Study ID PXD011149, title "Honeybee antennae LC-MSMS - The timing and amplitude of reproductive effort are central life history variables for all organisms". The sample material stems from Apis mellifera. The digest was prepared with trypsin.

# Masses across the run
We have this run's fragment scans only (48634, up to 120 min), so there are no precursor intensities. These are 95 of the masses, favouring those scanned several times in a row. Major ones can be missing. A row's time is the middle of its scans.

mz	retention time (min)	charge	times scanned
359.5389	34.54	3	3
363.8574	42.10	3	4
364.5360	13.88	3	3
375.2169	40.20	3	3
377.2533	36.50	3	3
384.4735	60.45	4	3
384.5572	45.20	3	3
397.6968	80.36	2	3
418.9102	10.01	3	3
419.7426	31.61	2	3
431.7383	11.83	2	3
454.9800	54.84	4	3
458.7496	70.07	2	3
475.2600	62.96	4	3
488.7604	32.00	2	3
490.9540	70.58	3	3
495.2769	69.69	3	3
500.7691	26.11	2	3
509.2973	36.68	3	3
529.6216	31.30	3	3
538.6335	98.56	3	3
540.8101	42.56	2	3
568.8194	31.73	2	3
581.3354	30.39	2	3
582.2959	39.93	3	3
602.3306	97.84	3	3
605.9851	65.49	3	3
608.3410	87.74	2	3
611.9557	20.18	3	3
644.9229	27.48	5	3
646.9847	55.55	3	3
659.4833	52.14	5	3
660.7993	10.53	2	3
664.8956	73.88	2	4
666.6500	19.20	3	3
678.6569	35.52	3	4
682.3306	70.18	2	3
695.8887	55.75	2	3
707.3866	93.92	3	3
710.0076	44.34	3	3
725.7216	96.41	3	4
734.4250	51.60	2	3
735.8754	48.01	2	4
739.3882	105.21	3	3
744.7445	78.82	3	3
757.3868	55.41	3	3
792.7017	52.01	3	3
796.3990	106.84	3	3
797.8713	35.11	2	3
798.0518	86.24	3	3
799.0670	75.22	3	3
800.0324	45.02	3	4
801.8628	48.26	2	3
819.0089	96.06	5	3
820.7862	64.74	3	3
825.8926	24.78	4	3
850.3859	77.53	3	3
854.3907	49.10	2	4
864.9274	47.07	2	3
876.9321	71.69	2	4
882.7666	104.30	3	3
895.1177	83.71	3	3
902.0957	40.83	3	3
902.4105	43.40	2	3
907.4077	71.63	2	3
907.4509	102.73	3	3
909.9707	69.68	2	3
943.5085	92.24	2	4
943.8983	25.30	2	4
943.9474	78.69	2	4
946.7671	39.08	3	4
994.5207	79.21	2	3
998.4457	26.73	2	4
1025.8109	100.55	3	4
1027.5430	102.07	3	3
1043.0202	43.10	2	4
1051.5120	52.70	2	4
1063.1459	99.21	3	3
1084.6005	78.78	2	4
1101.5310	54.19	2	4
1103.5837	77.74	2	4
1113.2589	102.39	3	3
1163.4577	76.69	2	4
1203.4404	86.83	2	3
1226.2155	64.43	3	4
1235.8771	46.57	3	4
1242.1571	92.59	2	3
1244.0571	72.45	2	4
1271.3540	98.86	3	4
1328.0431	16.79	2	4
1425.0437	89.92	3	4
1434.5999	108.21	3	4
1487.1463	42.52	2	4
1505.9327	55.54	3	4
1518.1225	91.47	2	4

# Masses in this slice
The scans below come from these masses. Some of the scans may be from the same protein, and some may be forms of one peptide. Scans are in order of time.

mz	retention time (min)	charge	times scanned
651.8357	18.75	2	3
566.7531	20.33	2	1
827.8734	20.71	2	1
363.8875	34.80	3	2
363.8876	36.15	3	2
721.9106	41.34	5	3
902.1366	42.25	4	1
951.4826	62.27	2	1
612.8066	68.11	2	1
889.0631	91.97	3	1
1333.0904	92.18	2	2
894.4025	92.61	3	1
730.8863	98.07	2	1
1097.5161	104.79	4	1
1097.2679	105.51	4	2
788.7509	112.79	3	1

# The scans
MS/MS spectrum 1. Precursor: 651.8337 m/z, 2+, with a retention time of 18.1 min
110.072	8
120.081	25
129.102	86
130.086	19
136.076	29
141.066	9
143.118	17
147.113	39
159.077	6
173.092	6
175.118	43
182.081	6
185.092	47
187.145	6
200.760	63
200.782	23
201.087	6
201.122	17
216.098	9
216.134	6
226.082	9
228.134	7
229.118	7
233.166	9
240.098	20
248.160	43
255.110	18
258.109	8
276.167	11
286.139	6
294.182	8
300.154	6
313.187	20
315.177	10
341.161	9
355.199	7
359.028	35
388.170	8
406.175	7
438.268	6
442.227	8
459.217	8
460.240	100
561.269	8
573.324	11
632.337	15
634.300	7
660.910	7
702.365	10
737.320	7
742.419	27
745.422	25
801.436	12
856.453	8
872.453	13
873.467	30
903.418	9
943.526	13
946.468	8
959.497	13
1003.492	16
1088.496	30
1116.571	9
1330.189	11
Fragment assignments:
* 129.10 = y1-H2O+
* 130.09 = y1-NH3+
* 141.07 = b2-H2O+
* 147.11 = y1+
* 159.08 = b2+
* 248.16 = y2+
* 255.11 = b3-H2O+
* 300.15 = internal-AVE
* 442.23 = y4-H2O+
* 460.24 = y4+
* 573.32 = y5+
* 702.37 = y6+
* 801.44 = y7+
* 959.50 = y9+
Suggested sequence: GTNASAVEIPDTK
Match confidence: 95%
Other candidates: nothing close
Source protein: F-box-like/WD repeat-containing protein TBL1XR1 (LOC410184, A0A7M7R7H2)

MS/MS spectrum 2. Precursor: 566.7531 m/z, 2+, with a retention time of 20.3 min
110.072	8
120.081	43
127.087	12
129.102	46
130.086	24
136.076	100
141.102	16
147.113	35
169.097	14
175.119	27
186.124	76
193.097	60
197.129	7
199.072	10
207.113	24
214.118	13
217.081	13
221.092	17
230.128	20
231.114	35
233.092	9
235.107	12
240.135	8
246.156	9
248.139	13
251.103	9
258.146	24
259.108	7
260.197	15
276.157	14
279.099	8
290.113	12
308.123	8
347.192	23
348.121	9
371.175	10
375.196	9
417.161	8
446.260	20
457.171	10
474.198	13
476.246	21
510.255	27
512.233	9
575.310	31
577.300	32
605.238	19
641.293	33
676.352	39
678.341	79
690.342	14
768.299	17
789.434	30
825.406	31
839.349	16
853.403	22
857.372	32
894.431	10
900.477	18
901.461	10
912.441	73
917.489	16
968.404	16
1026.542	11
Fragment assignments:
* 120.08 = imm. F
* 129.10 = y1-H2O+
* 130.09 = y1-NH3+
* 136.08 = imm. Y
* 147.11 = y1+
* 248.14 = a2+
* 258.15 = y2-H2O+
* 259.11 = b2-NH3+
* 276.16 = y2+
* 347.19 = y3+
* 348.12 = internal-SEM
* 474.20 = b4-H2O+
* 510.26 = y4+
* 605.24 = b5-H2O+
* 641.29 = y5+
* 768.30 = b6-H2O+
* 839.35 = b7-H2O+
* 857.37 = y7+
Suggested sequence: QFSEMYAEK
Match confidence: 99%
Other candidates: nothing close
Source protein: Translation elongation factor 2 isoform X1 (409167, A0A7M7IFF9)
Looks chimeric with: NVQLTEGEIK, 2+, precursor 565.81. Ions: b2+ 214.12, y2+ 260.20, y4+ 446.26, y6+ 676.35, y7+ 789.43, y8+ 917.49

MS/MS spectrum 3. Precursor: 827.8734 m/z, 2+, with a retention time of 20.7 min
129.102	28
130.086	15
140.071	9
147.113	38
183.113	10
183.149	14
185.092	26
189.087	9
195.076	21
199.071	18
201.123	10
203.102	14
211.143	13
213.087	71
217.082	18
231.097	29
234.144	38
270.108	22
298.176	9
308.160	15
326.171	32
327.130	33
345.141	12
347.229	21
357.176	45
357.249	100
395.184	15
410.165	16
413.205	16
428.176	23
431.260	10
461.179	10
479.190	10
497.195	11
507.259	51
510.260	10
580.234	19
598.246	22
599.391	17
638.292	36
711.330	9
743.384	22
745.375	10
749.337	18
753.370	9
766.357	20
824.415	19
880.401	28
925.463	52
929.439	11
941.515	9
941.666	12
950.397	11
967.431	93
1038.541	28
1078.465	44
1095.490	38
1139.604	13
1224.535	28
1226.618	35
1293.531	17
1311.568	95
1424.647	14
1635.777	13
Fragment assignments:
* 129.10 = y1-H2O+
* 130.09 = y1-NH3+
* 147.11 = y1+
* 183.11 = internal-IS-H2O
* 189.09 = internal-SE-CO
* 199.07 = internal-SE-H2O
* 201.12 = internal-IS
* 203.10 = a2+
* 213.09 = b2-H2O+
* 217.08 = internal-SE
* 231.10 = b2+
* 234.14 = y2+
* 326.17 = b3-H2O+
* 327.13 = internal-SEQ-H2O
* 345.14 = internal-SEQ
* 347.23 = y3+
* 413.21 = b4-H2O+
* 461.18 = internal-SNQM
* 507.26 = y4+
* 749.34 = y6-NH3+
* 766.36 = y6+
* 880.40 = y7+
* 967.43 = y8+
* 1078.47 = y9-NH3+
* 1095.49 = y9+
* 1224.54 = y10+
* 1311.57 = y11+
* 1424.65 = y12+
Suggested sequence: ETISEQSNQMC(+57.02)LSK
Match confidence: 99%
Other candidates: nothing close
Source protein: Translation elongation factor 2 isoform X1 (409167, A0A7M7IFF9)

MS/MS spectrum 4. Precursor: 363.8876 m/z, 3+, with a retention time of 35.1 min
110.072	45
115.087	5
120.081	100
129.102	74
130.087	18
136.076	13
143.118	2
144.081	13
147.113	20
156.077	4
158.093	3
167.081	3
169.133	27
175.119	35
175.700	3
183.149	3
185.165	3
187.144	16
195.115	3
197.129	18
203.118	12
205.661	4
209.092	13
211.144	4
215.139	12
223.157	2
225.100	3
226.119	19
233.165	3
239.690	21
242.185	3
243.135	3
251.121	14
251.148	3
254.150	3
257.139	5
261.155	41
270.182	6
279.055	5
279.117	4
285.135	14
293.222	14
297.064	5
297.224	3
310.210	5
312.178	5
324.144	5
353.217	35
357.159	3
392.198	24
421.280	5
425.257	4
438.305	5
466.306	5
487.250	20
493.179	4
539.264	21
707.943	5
Fragment assignments:
* 120.08 = imm. F
* 129.10 = y1-H2O+
* 130.09 = y1-NH3+
* 147.11 = y1+
* 211.14 = b4-NH3++
* 242.19 = b2+
* 261.16 = y2+
* 310.21 = internal-PVL
* 392.20 = y3+
* 421.28 = b4-NH3+
* 438.31 = b4+
* 539.26 = y4+
Suggested sequence: IKPVLFMNK
Match confidence: 85%
Other candidates: nothing close
Source protein: Translation elongation factor 2 isoform X1 (409167, A0A7M7IFF9)

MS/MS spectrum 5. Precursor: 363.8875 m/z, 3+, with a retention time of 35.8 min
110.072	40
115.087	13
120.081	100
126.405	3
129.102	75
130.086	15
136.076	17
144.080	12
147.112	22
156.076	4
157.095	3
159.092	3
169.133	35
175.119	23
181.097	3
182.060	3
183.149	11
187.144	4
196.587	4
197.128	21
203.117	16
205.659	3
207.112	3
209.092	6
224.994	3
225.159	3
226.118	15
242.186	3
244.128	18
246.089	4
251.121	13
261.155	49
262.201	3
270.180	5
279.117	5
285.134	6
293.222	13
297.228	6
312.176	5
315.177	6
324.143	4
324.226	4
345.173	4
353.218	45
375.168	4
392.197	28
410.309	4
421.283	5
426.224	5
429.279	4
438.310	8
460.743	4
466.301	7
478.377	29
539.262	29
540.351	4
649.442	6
Same precursor as scan 4. Shared peaks include that scan's b2+, b4+, y1+, y2+, y3+ and y4+.
Fragment assignments:
* 120.08 = imm. F
* 129.10 = y1-H2O+
* 130.09 = y1-NH3+
* 147.11 = y1+
* 225.16 = b2-NH3+
* 242.19 = b2+
* 244.13 = y2-NH3+
* 261.16 = y2+
* 375.17 = y3-NH3+
* 392.20 = y3+
* 410.31 = a4+
* 421.28 = b4-NH3+
* 438.31 = b4+
* 539.26 = y4+
Suggested sequence: IKPVLFMNK
Match confidence: 95%
Other candidates: nothing close
Source protein: Translation elongation factor 2 isoform X1 (409167, A0A7M7IFF9)

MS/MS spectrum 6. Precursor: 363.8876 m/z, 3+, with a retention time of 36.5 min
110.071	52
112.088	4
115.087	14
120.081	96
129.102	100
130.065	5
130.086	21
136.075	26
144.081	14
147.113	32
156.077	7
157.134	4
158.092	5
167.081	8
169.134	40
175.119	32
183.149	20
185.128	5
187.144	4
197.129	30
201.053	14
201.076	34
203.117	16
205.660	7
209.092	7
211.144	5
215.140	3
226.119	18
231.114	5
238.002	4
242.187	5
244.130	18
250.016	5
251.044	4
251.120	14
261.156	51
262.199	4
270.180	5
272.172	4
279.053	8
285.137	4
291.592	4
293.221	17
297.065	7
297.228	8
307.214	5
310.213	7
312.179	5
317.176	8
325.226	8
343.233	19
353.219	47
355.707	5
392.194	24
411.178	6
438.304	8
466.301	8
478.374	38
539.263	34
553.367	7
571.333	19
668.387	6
The same precursor as scan 4. Recurring here: scan 4's b2+, b4+, y1+, y2+, y3+ and y4+.
Fragment assignments:
* 120.08 = imm. F
* 129.10 = y1-H2O+
* 130.09 = y1-NH3+
* 147.11 = y1+
* 211.14 = b4-NH3++
* 242.19 = b2+
* 244.13 = y2-NH3+
* 261.16 = y2+
* 310.21 = internal-PVL
* 392.19 = y3+
* 438.30 = b4+
* 539.26 = y4+
Suggested sequence: IKPVLFMNK
Match confidence: 90%
Other candidates: nothing close
Source protein: Translation elongation factor 2 isoform X1 (409167, A0A7M7IFF9)

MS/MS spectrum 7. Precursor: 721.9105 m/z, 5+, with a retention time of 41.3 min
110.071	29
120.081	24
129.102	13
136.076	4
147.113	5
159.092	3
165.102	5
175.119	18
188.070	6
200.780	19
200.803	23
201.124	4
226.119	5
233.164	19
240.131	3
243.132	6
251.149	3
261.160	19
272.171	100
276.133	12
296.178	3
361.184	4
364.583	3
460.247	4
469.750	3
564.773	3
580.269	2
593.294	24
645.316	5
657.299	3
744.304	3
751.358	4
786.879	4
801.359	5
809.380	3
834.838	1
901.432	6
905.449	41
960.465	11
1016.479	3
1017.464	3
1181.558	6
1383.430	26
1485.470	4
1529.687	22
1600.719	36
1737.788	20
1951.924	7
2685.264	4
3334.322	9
Fragment assignments:
* 110.07 = imm. H
* 175.12 = y1+
* 243.13 = b4++
* 251.15 = internal-HI
* 272.17 = y2+
* 296.18 = b2-NH3+
* 564.77 = b11++
* 593.29 = b12++
* 1016.48 = b21-NH3++
* 1529.69 = b16+
* 1600.72 = b17+
* 1737.79 = b18+
* 1951.92 = b20+
* 3334.32 = b32+
Suggested sequence: RRGDEEAASGVGAGSEAHITPGDEDEEDHDEDPR
Match confidence: 90%
Other candidates: nothing close
Source protein: Fasciclin-3 isoform X7 (LOC724243, A0A7M7MSU4)

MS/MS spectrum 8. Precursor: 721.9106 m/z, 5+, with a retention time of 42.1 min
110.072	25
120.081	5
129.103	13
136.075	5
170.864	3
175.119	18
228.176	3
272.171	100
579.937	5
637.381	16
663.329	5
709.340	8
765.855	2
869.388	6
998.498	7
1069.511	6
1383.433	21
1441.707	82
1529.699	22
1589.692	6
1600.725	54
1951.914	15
Same precursor as scan 7. The peaks in common include that scan's b16+, b17+, b20+, y1+ and y2+.
Fragment assignments:
* 110.07 = imm. H
* 175.12 = y1+
* 272.17 = y2+
* 579.94 = b18+++
* 869.39 = b18++
* 1529.70 = b16+
* 1600.73 = b17+
* 1951.91 = b20+
Suggested sequence: RRGDEEAASGVGAGSEAHITPGDEDEEDHDEDPR
Match confidence: 60%
Other candidates: nothing close
Source protein: Fasciclin-3 isoform X7 (LOC724243, A0A7M7MSU4), if the peptide is right

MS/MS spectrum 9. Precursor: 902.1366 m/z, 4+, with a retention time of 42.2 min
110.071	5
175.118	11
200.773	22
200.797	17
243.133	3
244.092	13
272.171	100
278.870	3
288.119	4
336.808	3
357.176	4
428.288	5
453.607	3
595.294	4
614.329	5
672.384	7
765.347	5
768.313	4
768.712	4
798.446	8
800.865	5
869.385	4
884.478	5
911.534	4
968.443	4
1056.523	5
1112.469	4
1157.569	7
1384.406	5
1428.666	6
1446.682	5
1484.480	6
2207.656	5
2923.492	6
Same neutral mass as scan 7, at another charge. The peaks in common include that scan's b4++, y1+ and y2+.
Fragment assignments:
* 110.07 = imm. H
* 175.12 = y1+
* 243.13 = b4++
* 272.17 = y2+
* 288.12 = internal-SEA
* 765.35 = b16++
* 768.31 = y6+
* 800.87 = b17++
* 869.39 = b18++
Suggested sequence: RRGDEEAASGVGAGSEAHITPGDEDEEDHDEDPR
Match confidence: 60%
Other candidates: nothing close
Source protein: Fasciclin-3 isoform X7 (LOC724243, A0A7M7MSU4), if the peptide is right

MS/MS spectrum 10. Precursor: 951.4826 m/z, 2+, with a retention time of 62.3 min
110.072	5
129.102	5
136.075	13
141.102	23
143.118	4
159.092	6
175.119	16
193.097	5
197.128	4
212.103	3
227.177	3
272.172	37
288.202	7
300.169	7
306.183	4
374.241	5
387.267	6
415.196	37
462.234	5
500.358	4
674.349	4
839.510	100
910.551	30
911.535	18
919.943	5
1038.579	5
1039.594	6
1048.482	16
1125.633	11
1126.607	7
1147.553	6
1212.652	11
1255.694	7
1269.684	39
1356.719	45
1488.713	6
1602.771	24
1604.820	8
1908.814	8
Fragment assignments:
* 159.09 = imm. W
* 175.12 = y1+
* 212.10 = internal-PN
* 272.17 = a2+
* 288.20 = y2+
* 300.17 = b2+
* 387.27 = y3+
* 415.20 = b3+
* 500.36 = y4+
* 839.51 = y7+
* 910.55 = y8+
* 1125.63 = y10+
* 1212.65 = y11+
* 1269.68 = y12+
* 1356.72 = y13+
* 1602.77 = y15+
Suggested sequence: IWDMSGSSQAPNQLVLR
Match confidence: 99%
Other candidates: nothing close
Source protein: F-box-like/WD repeat-containing protein TBL1XR1 (LOC410184, A0A7M7R7H2)

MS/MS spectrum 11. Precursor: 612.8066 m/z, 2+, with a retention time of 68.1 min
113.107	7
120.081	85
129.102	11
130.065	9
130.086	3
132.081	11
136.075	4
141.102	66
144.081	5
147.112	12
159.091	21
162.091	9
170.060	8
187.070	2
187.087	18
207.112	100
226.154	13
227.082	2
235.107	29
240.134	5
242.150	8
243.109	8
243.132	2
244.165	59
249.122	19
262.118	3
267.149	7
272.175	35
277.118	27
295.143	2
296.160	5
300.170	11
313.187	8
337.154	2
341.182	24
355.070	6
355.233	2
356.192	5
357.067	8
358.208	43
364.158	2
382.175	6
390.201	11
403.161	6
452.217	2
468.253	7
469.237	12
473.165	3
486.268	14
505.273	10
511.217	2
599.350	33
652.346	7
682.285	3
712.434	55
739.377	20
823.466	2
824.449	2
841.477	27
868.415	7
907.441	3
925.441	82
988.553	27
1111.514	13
Fragment assignments:
* 120.08 = imm. F
* 129.10 = y1-H2O+
* 130.09 = y1-NH3+
* 147.11 = y1+
* 159.09 = imm. W
* 187.07 = internal-GE
* 226.15 = y2-H2O+
* 244.17 = y2+
* 262.12 = internal-FN
* 267.15 = internal-FF-CO
* 272.18 = a2+
* 295.14 = internal-FF
* 300.17 = b2+
* 341.18 = y3-NH3+
* 358.21 = y3+
* 505.27 = y4+
* 652.35 = y5+
* 739.38 = y6+
* 868.42 = y7+
* 925.44 = y8+
* 1111.51 = y9+
Suggested sequence: LWGESFFNPK
Match confidence: 99%
Other candidates: nothing close
Source protein: Translation elongation factor 2 isoform X1 (409167, A0A7M7IFF9)
Looks chimeric with: SFFELLQNPK, 2+, precursor 611.83. Ions: b2+ 235.11, b3+ 382.18, y4+ 486.27, b4+ 511.22, y5+ 599.35, y6+ 712.43, y7+ 841.48

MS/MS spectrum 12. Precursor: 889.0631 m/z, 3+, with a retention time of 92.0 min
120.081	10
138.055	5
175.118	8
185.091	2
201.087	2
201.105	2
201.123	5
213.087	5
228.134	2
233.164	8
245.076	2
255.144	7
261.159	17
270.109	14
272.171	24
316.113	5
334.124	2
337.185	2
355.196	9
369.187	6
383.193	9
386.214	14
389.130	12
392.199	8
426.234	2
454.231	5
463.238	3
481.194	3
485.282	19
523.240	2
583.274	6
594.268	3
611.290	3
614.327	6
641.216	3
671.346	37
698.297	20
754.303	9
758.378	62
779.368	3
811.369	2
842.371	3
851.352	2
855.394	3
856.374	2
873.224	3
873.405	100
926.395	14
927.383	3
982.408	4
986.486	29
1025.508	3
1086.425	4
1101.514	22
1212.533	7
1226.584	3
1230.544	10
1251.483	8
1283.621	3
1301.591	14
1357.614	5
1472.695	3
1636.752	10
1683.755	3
Fragment assignments:
* 120.08 = imm. F
* 175.12 = y1+
* 185.09 = internal-PD-CO
* 201.09 = internal-AE
* 213.09 = internal-PD
* 233.16 = a2+
* 245.08 = internal-ED
* 255.14 = y2-NH3+
* 261.16 = b2+
* 270.11 = internal-PDG
* 272.17 = y2+
* 316.11 = internal-AED
* 334.12 = internal-MMA
* 369.19 = y3-NH3+
* 383.19 = internal-PDGL
* 386.21 = y3+
* 389.13 = internal-C(+57.02)PM
* 392.20 = b3+
* 454.23 = internal-PDGLA
* 481.19 = internal-FMMA
* 485.28 = y4+
* 523.24 = b4+
* 583.27 = internal-PDGLAE
* 594.27 = b5+
* 614.33 = y5+
* 671.35 = y6+
* 754.30 = b6+
* 758.38 = y7+
* 851.35 = b7+
* 855.39 = y8-H2O+
* 856.37 = y8-NH3+
* 873.41 = y8+
* 982.41 = b8+
* 986.49 = y9+
* 1101.51 = y10+
* 1212.53 = y11-H2O+
* 1230.54 = y11+
* 1251.48 = b11+
* 1301.59 = y12+
* 1683.76 = y16+
Suggested sequence: LFMMAC(+57.02)PMPDGLAEDIDSGEVNPR
Match confidence: 99%
Other candidates: nothing close
Source protein: Translation elongation factor 2 isoform X1 (409167, A0A7M7IFF9)

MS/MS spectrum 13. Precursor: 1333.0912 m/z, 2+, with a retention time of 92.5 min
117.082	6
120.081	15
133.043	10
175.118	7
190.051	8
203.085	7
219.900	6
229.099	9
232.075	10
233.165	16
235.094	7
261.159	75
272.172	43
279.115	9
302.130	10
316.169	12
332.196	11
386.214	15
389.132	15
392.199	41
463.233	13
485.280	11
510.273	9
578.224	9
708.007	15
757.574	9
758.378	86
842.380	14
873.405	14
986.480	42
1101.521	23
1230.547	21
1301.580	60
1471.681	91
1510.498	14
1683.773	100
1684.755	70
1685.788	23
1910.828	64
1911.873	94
Same neutral mass as scan 12, in a different charge state. Shared peaks include scan 12's y4+, y7+, y8+, y9+, y10+, y11+, y12+ and y16+.
Fragment assignments:
* 120.08 = imm. F
* 133.04 = imm. C(cam)
* 175.12 = y1+
* 203.09 = internal-MA
* 229.10 = internal-PM
* 232.08 = internal-AC(+57.02)
* 233.17 = a2+
* 261.16 = b2+
* 272.17 = y2+
* 279.12 = internal-FM
* 386.21 = y3+
* 389.13 = internal-C(+57.02)PM
* 392.20 = b3+
* 485.28 = y4+
* 758.38 = y7+
* 842.38 = y16++
* 873.41 = y8+
* 986.48 = y9+
* 1101.52 = y10+
* 1230.55 = y11+
* 1301.58 = y12+
* 1471.68 = y14+
* 1683.77 = y16+
* 1911.87 = y18+
Suggested sequence: LFMMAC(+57.02)PMPDGLAEDIDSGEVNPR
Match confidence: 98%
Other candidates: nothing close
Source protein: Translation elongation factor 2 isoform X1 (409167, A0A7M7IFF9)

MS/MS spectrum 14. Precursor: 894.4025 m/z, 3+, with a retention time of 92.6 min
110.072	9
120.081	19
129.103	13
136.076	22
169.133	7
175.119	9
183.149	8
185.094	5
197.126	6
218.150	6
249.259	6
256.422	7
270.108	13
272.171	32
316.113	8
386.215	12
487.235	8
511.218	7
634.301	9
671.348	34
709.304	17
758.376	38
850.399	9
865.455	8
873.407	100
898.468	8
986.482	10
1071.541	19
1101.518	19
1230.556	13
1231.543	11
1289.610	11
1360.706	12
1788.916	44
Fragment assignments:
* 120.08 = imm. F
* 175.12 = y1+
* 272.17 = y2+
* 316.11 = internal-AED
* 386.22 = y3+
* 671.35 = y6+
* 758.38 = y7+
* 850.40 = y16++
* 873.41 = y8+
* 986.48 = y9+
* 1101.52 = y10+
* 1230.56 = y11+
Suggested sequence: LFMMAC(+57.02)PMP(+15.99)DGLAEDIDSGEVNPR
Match confidence: 45%
Other candidates: LFM(+15.99)MAC(+57.02)PMPDGLAEDIDSGEVNPR (15%); LFMMAC(+57.02)PM(+15.99)PDGLAEDIDSGEVNPR (10%); LFMM(+15.99)AC(+57.02)PMPDGLAEDIDSGEVNPR (10%)
Source protein: Translation elongation factor 2 isoform X1 (409167, A0A7M7IFF9)

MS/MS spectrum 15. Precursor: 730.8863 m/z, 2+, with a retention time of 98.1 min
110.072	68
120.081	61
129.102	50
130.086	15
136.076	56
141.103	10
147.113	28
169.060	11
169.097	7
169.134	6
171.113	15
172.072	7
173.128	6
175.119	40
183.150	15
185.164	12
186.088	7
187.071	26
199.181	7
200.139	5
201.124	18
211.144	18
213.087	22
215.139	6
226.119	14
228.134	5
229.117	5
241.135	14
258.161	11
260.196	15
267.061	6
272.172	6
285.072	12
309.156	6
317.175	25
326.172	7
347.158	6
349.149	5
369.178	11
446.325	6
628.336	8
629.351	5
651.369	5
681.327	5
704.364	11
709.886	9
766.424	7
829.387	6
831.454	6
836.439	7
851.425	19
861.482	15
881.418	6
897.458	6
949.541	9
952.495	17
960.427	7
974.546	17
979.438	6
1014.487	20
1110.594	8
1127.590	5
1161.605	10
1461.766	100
Fragment assignments:
* 136.08 = imm. Y
* 169.06 = b2-H2O+
* 187.07 = b2+
* 260.20 = y2+
* 651.37 = y5+
* 836.44 = y7+
* 949.54 = y8+
* 1161.61 = y10+
Suggested sequence: EGLPDLNAYLDKL
Match confidence: 90%
Other candidates: nothing close
Source protein: Translation elongation factor 2 isoform X1 (409167, A0A7M7IFF9)

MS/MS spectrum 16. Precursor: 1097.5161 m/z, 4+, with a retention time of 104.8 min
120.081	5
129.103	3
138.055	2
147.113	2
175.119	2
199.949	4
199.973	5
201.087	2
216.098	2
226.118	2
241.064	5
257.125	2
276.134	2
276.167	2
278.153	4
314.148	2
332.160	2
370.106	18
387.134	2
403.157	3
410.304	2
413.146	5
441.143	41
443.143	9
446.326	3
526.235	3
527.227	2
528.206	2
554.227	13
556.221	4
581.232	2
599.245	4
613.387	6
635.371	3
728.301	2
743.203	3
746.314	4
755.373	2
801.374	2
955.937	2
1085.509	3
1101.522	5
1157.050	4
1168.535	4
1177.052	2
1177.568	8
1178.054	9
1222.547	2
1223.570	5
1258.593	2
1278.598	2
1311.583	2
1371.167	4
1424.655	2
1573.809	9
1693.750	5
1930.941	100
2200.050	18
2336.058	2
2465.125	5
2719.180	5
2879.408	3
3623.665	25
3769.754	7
Fragment assignments:
* 120.08 = imm. F
* 175.12 = y1+
* 216.10 = internal-NT
* 226.12 = internal-PQ
* 257.13 = internal-GQA
* 276.17 = y2+
* 314.15 = internal-GGQA
* 528.21 = b6-NH3+
* 599.25 = b7-NH3+
* 746.31 = b8-NH3+
* 1573.81 = y13+
* 1930.94 = y16+
* 2200.05 = y19+
Suggested sequence: SNTGGQAFPQC(+57.02)VFDHWQILPGDPMEPNSRPYQVVQETR as its M+1 isotope
Match confidence: 25%
Other candidates: SN(+0.98)TGGQAFPQC(+57.02)VFDHWQILPGDPMEPNSRPYQVVQETR (25%); SNTGGQAFPQC(+57.02)VFDHWQ(+0.98)ILPGDPMEPNSRPYQVVQETR (10%)
Source protein: Translation elongation factor 2 isoform X1 (409167, A0A7M7IFF9), if the peptide is right

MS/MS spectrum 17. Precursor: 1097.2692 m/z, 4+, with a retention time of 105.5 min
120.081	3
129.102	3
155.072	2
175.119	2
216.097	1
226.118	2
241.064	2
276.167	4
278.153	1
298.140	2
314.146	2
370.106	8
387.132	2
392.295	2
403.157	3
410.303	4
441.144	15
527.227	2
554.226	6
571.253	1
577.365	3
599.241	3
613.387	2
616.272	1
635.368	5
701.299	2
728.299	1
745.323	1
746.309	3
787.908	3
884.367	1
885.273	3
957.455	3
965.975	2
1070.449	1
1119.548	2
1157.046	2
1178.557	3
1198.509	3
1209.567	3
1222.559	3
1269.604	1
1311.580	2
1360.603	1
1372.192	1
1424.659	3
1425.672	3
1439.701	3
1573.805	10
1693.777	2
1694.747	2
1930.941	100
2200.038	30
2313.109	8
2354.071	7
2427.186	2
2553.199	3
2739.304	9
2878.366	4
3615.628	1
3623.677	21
Fragment assignments:
* 120.08 = imm. F
* 175.12 = y1+
* 216.10 = internal-NT
* 226.12 = internal-PQ
* 276.17 = y2+
* 314.15 = internal-GGQA
* 527.23 = b6-H2O+
* 599.24 = b7-NH3+
* 616.27 = b7+
* 745.32 = b8-H2O+
* 746.31 = b8-NH3+
* 957.46 = y16-NH3++
* 965.98 = y16++
* 1573.81 = y13+
* 1930.94 = y16+
* 2200.04 = y19+
* 2313.11 = y20+
* 3623.68 = y30+
Suggested sequence: SNTGGQAFPQC(+57.02)VFDHWQILPGDPMEPNSRPYQVVQETR
Match confidence: 60%
Other candidates: nothing close
Source protein: Translation elongation factor 2 isoform X1 (409167, A0A7M7IFF9), if the peptide is right

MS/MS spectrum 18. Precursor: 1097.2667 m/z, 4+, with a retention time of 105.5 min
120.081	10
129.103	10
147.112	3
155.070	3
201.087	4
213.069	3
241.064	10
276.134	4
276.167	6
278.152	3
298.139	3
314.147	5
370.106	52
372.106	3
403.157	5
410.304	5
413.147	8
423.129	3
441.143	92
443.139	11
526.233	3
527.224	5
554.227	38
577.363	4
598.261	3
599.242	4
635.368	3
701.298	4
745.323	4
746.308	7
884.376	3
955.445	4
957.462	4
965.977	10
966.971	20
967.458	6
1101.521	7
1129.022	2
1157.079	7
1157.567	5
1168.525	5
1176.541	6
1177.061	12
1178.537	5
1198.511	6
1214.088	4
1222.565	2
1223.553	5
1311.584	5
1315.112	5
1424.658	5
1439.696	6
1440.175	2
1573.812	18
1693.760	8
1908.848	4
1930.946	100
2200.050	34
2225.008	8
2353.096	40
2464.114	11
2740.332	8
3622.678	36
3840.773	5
Fragment assignments:
* 120.08 = imm. F
* 276.17 = y2+
* 314.15 = internal-GGQA
* 527.22 = b6-H2O+
* 598.26 = b7-H2O+
* 599.24 = b7-NH3+
* 745.32 = b8-H2O+
* 746.31 = b8-NH3+
* 957.46 = y16-NH3++
* 965.98 = y16++
* 1157.08 = y20++
* 1176.54 = b31+++
* 1573.81 = y13+
* 1930.95 = y16+
* 2200.05 = y19+
Suggested sequence: SNTGGQAFPQC(+57.02)VFDHWQILPGDPMEPNSRPYQVVQETR
Match confidence: 60%
Other candidates: nothing close
Source protein: Translation elongation factor 2 isoform X1 (409167, A0A7M7IFF9), if the peptide is right

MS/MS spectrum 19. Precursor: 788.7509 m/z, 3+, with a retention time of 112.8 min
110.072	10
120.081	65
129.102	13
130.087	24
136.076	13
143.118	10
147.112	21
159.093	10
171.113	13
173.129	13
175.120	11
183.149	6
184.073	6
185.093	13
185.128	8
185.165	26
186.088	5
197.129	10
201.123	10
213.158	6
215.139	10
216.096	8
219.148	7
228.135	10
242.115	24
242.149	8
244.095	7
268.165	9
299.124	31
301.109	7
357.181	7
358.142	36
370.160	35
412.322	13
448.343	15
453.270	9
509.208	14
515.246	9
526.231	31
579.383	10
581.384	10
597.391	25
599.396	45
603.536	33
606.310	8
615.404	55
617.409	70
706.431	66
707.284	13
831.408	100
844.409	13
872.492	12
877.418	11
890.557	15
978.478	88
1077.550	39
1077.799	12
Fragment assignments: no assignments
Suggested sequence: no peptide assigned

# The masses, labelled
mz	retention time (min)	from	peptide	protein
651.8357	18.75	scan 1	GTNASAVEIPDTK	F-box-like/WD repeat-containing protein TBL1XR1 (A0A7M7R7H2)
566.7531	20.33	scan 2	QFSEMYAEK	Translation elongation factor 2 isoform X1 (A0A7M7IFF9)
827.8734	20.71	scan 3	ETISEQSNQMC(+57.02)LSK	Translation elongation factor 2 isoform X1 (A0A7M7IFF9)
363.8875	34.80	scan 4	IKPVLFMNK	Translation elongation factor 2 isoform X1 (A0A7M7IFF9)
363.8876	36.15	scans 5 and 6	IKPVLFMNK	Translation elongation factor 2 isoform X1 (A0A7M7IFF9)
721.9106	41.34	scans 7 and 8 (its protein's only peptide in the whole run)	RRGDEEAASGVGAGSEAHITPGDEDEEDHDEDPR	Fasciclin-3 isoform X7 (A0A7M7MSU4) (rests on one peptide)
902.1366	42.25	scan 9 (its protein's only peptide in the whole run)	RRGDEEAASGVGAGSEAHITPGDEDEEDHDEDPR (uncertain)	Fasciclin-3 isoform X7 (A0A7M7MSU4), if the peptide is right (rests on one peptide)
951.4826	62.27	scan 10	IWDMSGSSQAPNQLVLR	F-box-like/WD repeat-containing protein TBL1XR1 (A0A7M7R7H2)
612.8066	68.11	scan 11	LWGESFFNPK	Translation elongation factor 2 isoform X1 (A0A7M7IFF9)
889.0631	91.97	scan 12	LFMMAC(+57.02)PMPDGLAEDIDSGEVNPR	Translation elongation factor 2 isoform X1 (A0A7M7IFF9)
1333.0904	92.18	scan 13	LFMMAC(+57.02)PMPDGLAEDIDSGEVNPR	Translation elongation factor 2 isoform X1 (A0A7M7IFF9)
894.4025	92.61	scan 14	LFMMAC(+57.02)PMP(+15.99)DGLAEDIDSGEVNPR (site uncertain)	Translation elongation factor 2 isoform X1 (A0A7M7IFF9)
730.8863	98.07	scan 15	EGLPDLNAYLDKL	Translation elongation factor 2 isoform X1 (A0A7M7IFF9)
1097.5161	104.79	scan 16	SNTGGQAFPQC(+57.02)VFDHWQILPGDPMEPNSRPYQVVQETR as its M+1 isotope (only a guess)	Translation elongation factor 2 isoform X1 (A0A7M7IFF9), if the peptide is right
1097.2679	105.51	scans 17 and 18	SNTGGQAFPQC(+57.02)VFDHWQILPGDPMEPNSRPYQVVQETR (uncertain)	Translation elongation factor 2 isoform X1 (A0A7M7IFF9), if the peptide is right
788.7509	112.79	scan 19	unknown	-

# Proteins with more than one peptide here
- Scans 1 and 10: 2 peptides of F-box-like/WD repeat-containing protein TBL1XR1 (LOC410184, A0A7M7R7H2). These scans cover residues 147-159 and 193-209 of its 512 residues.
- Scans 2, 3, 4, 5, 6, 11, 12, 13, 14 and 15: 6 peptides of Translation elongation factor 2 isoform X1 (409167, A0A7M7IFF9). These scans cover residues 155-163, 230-238, 250-259, 567-580, 588-611 and 832-844 of its 844 residues. Scans 16, 17 and 18 may belong here too.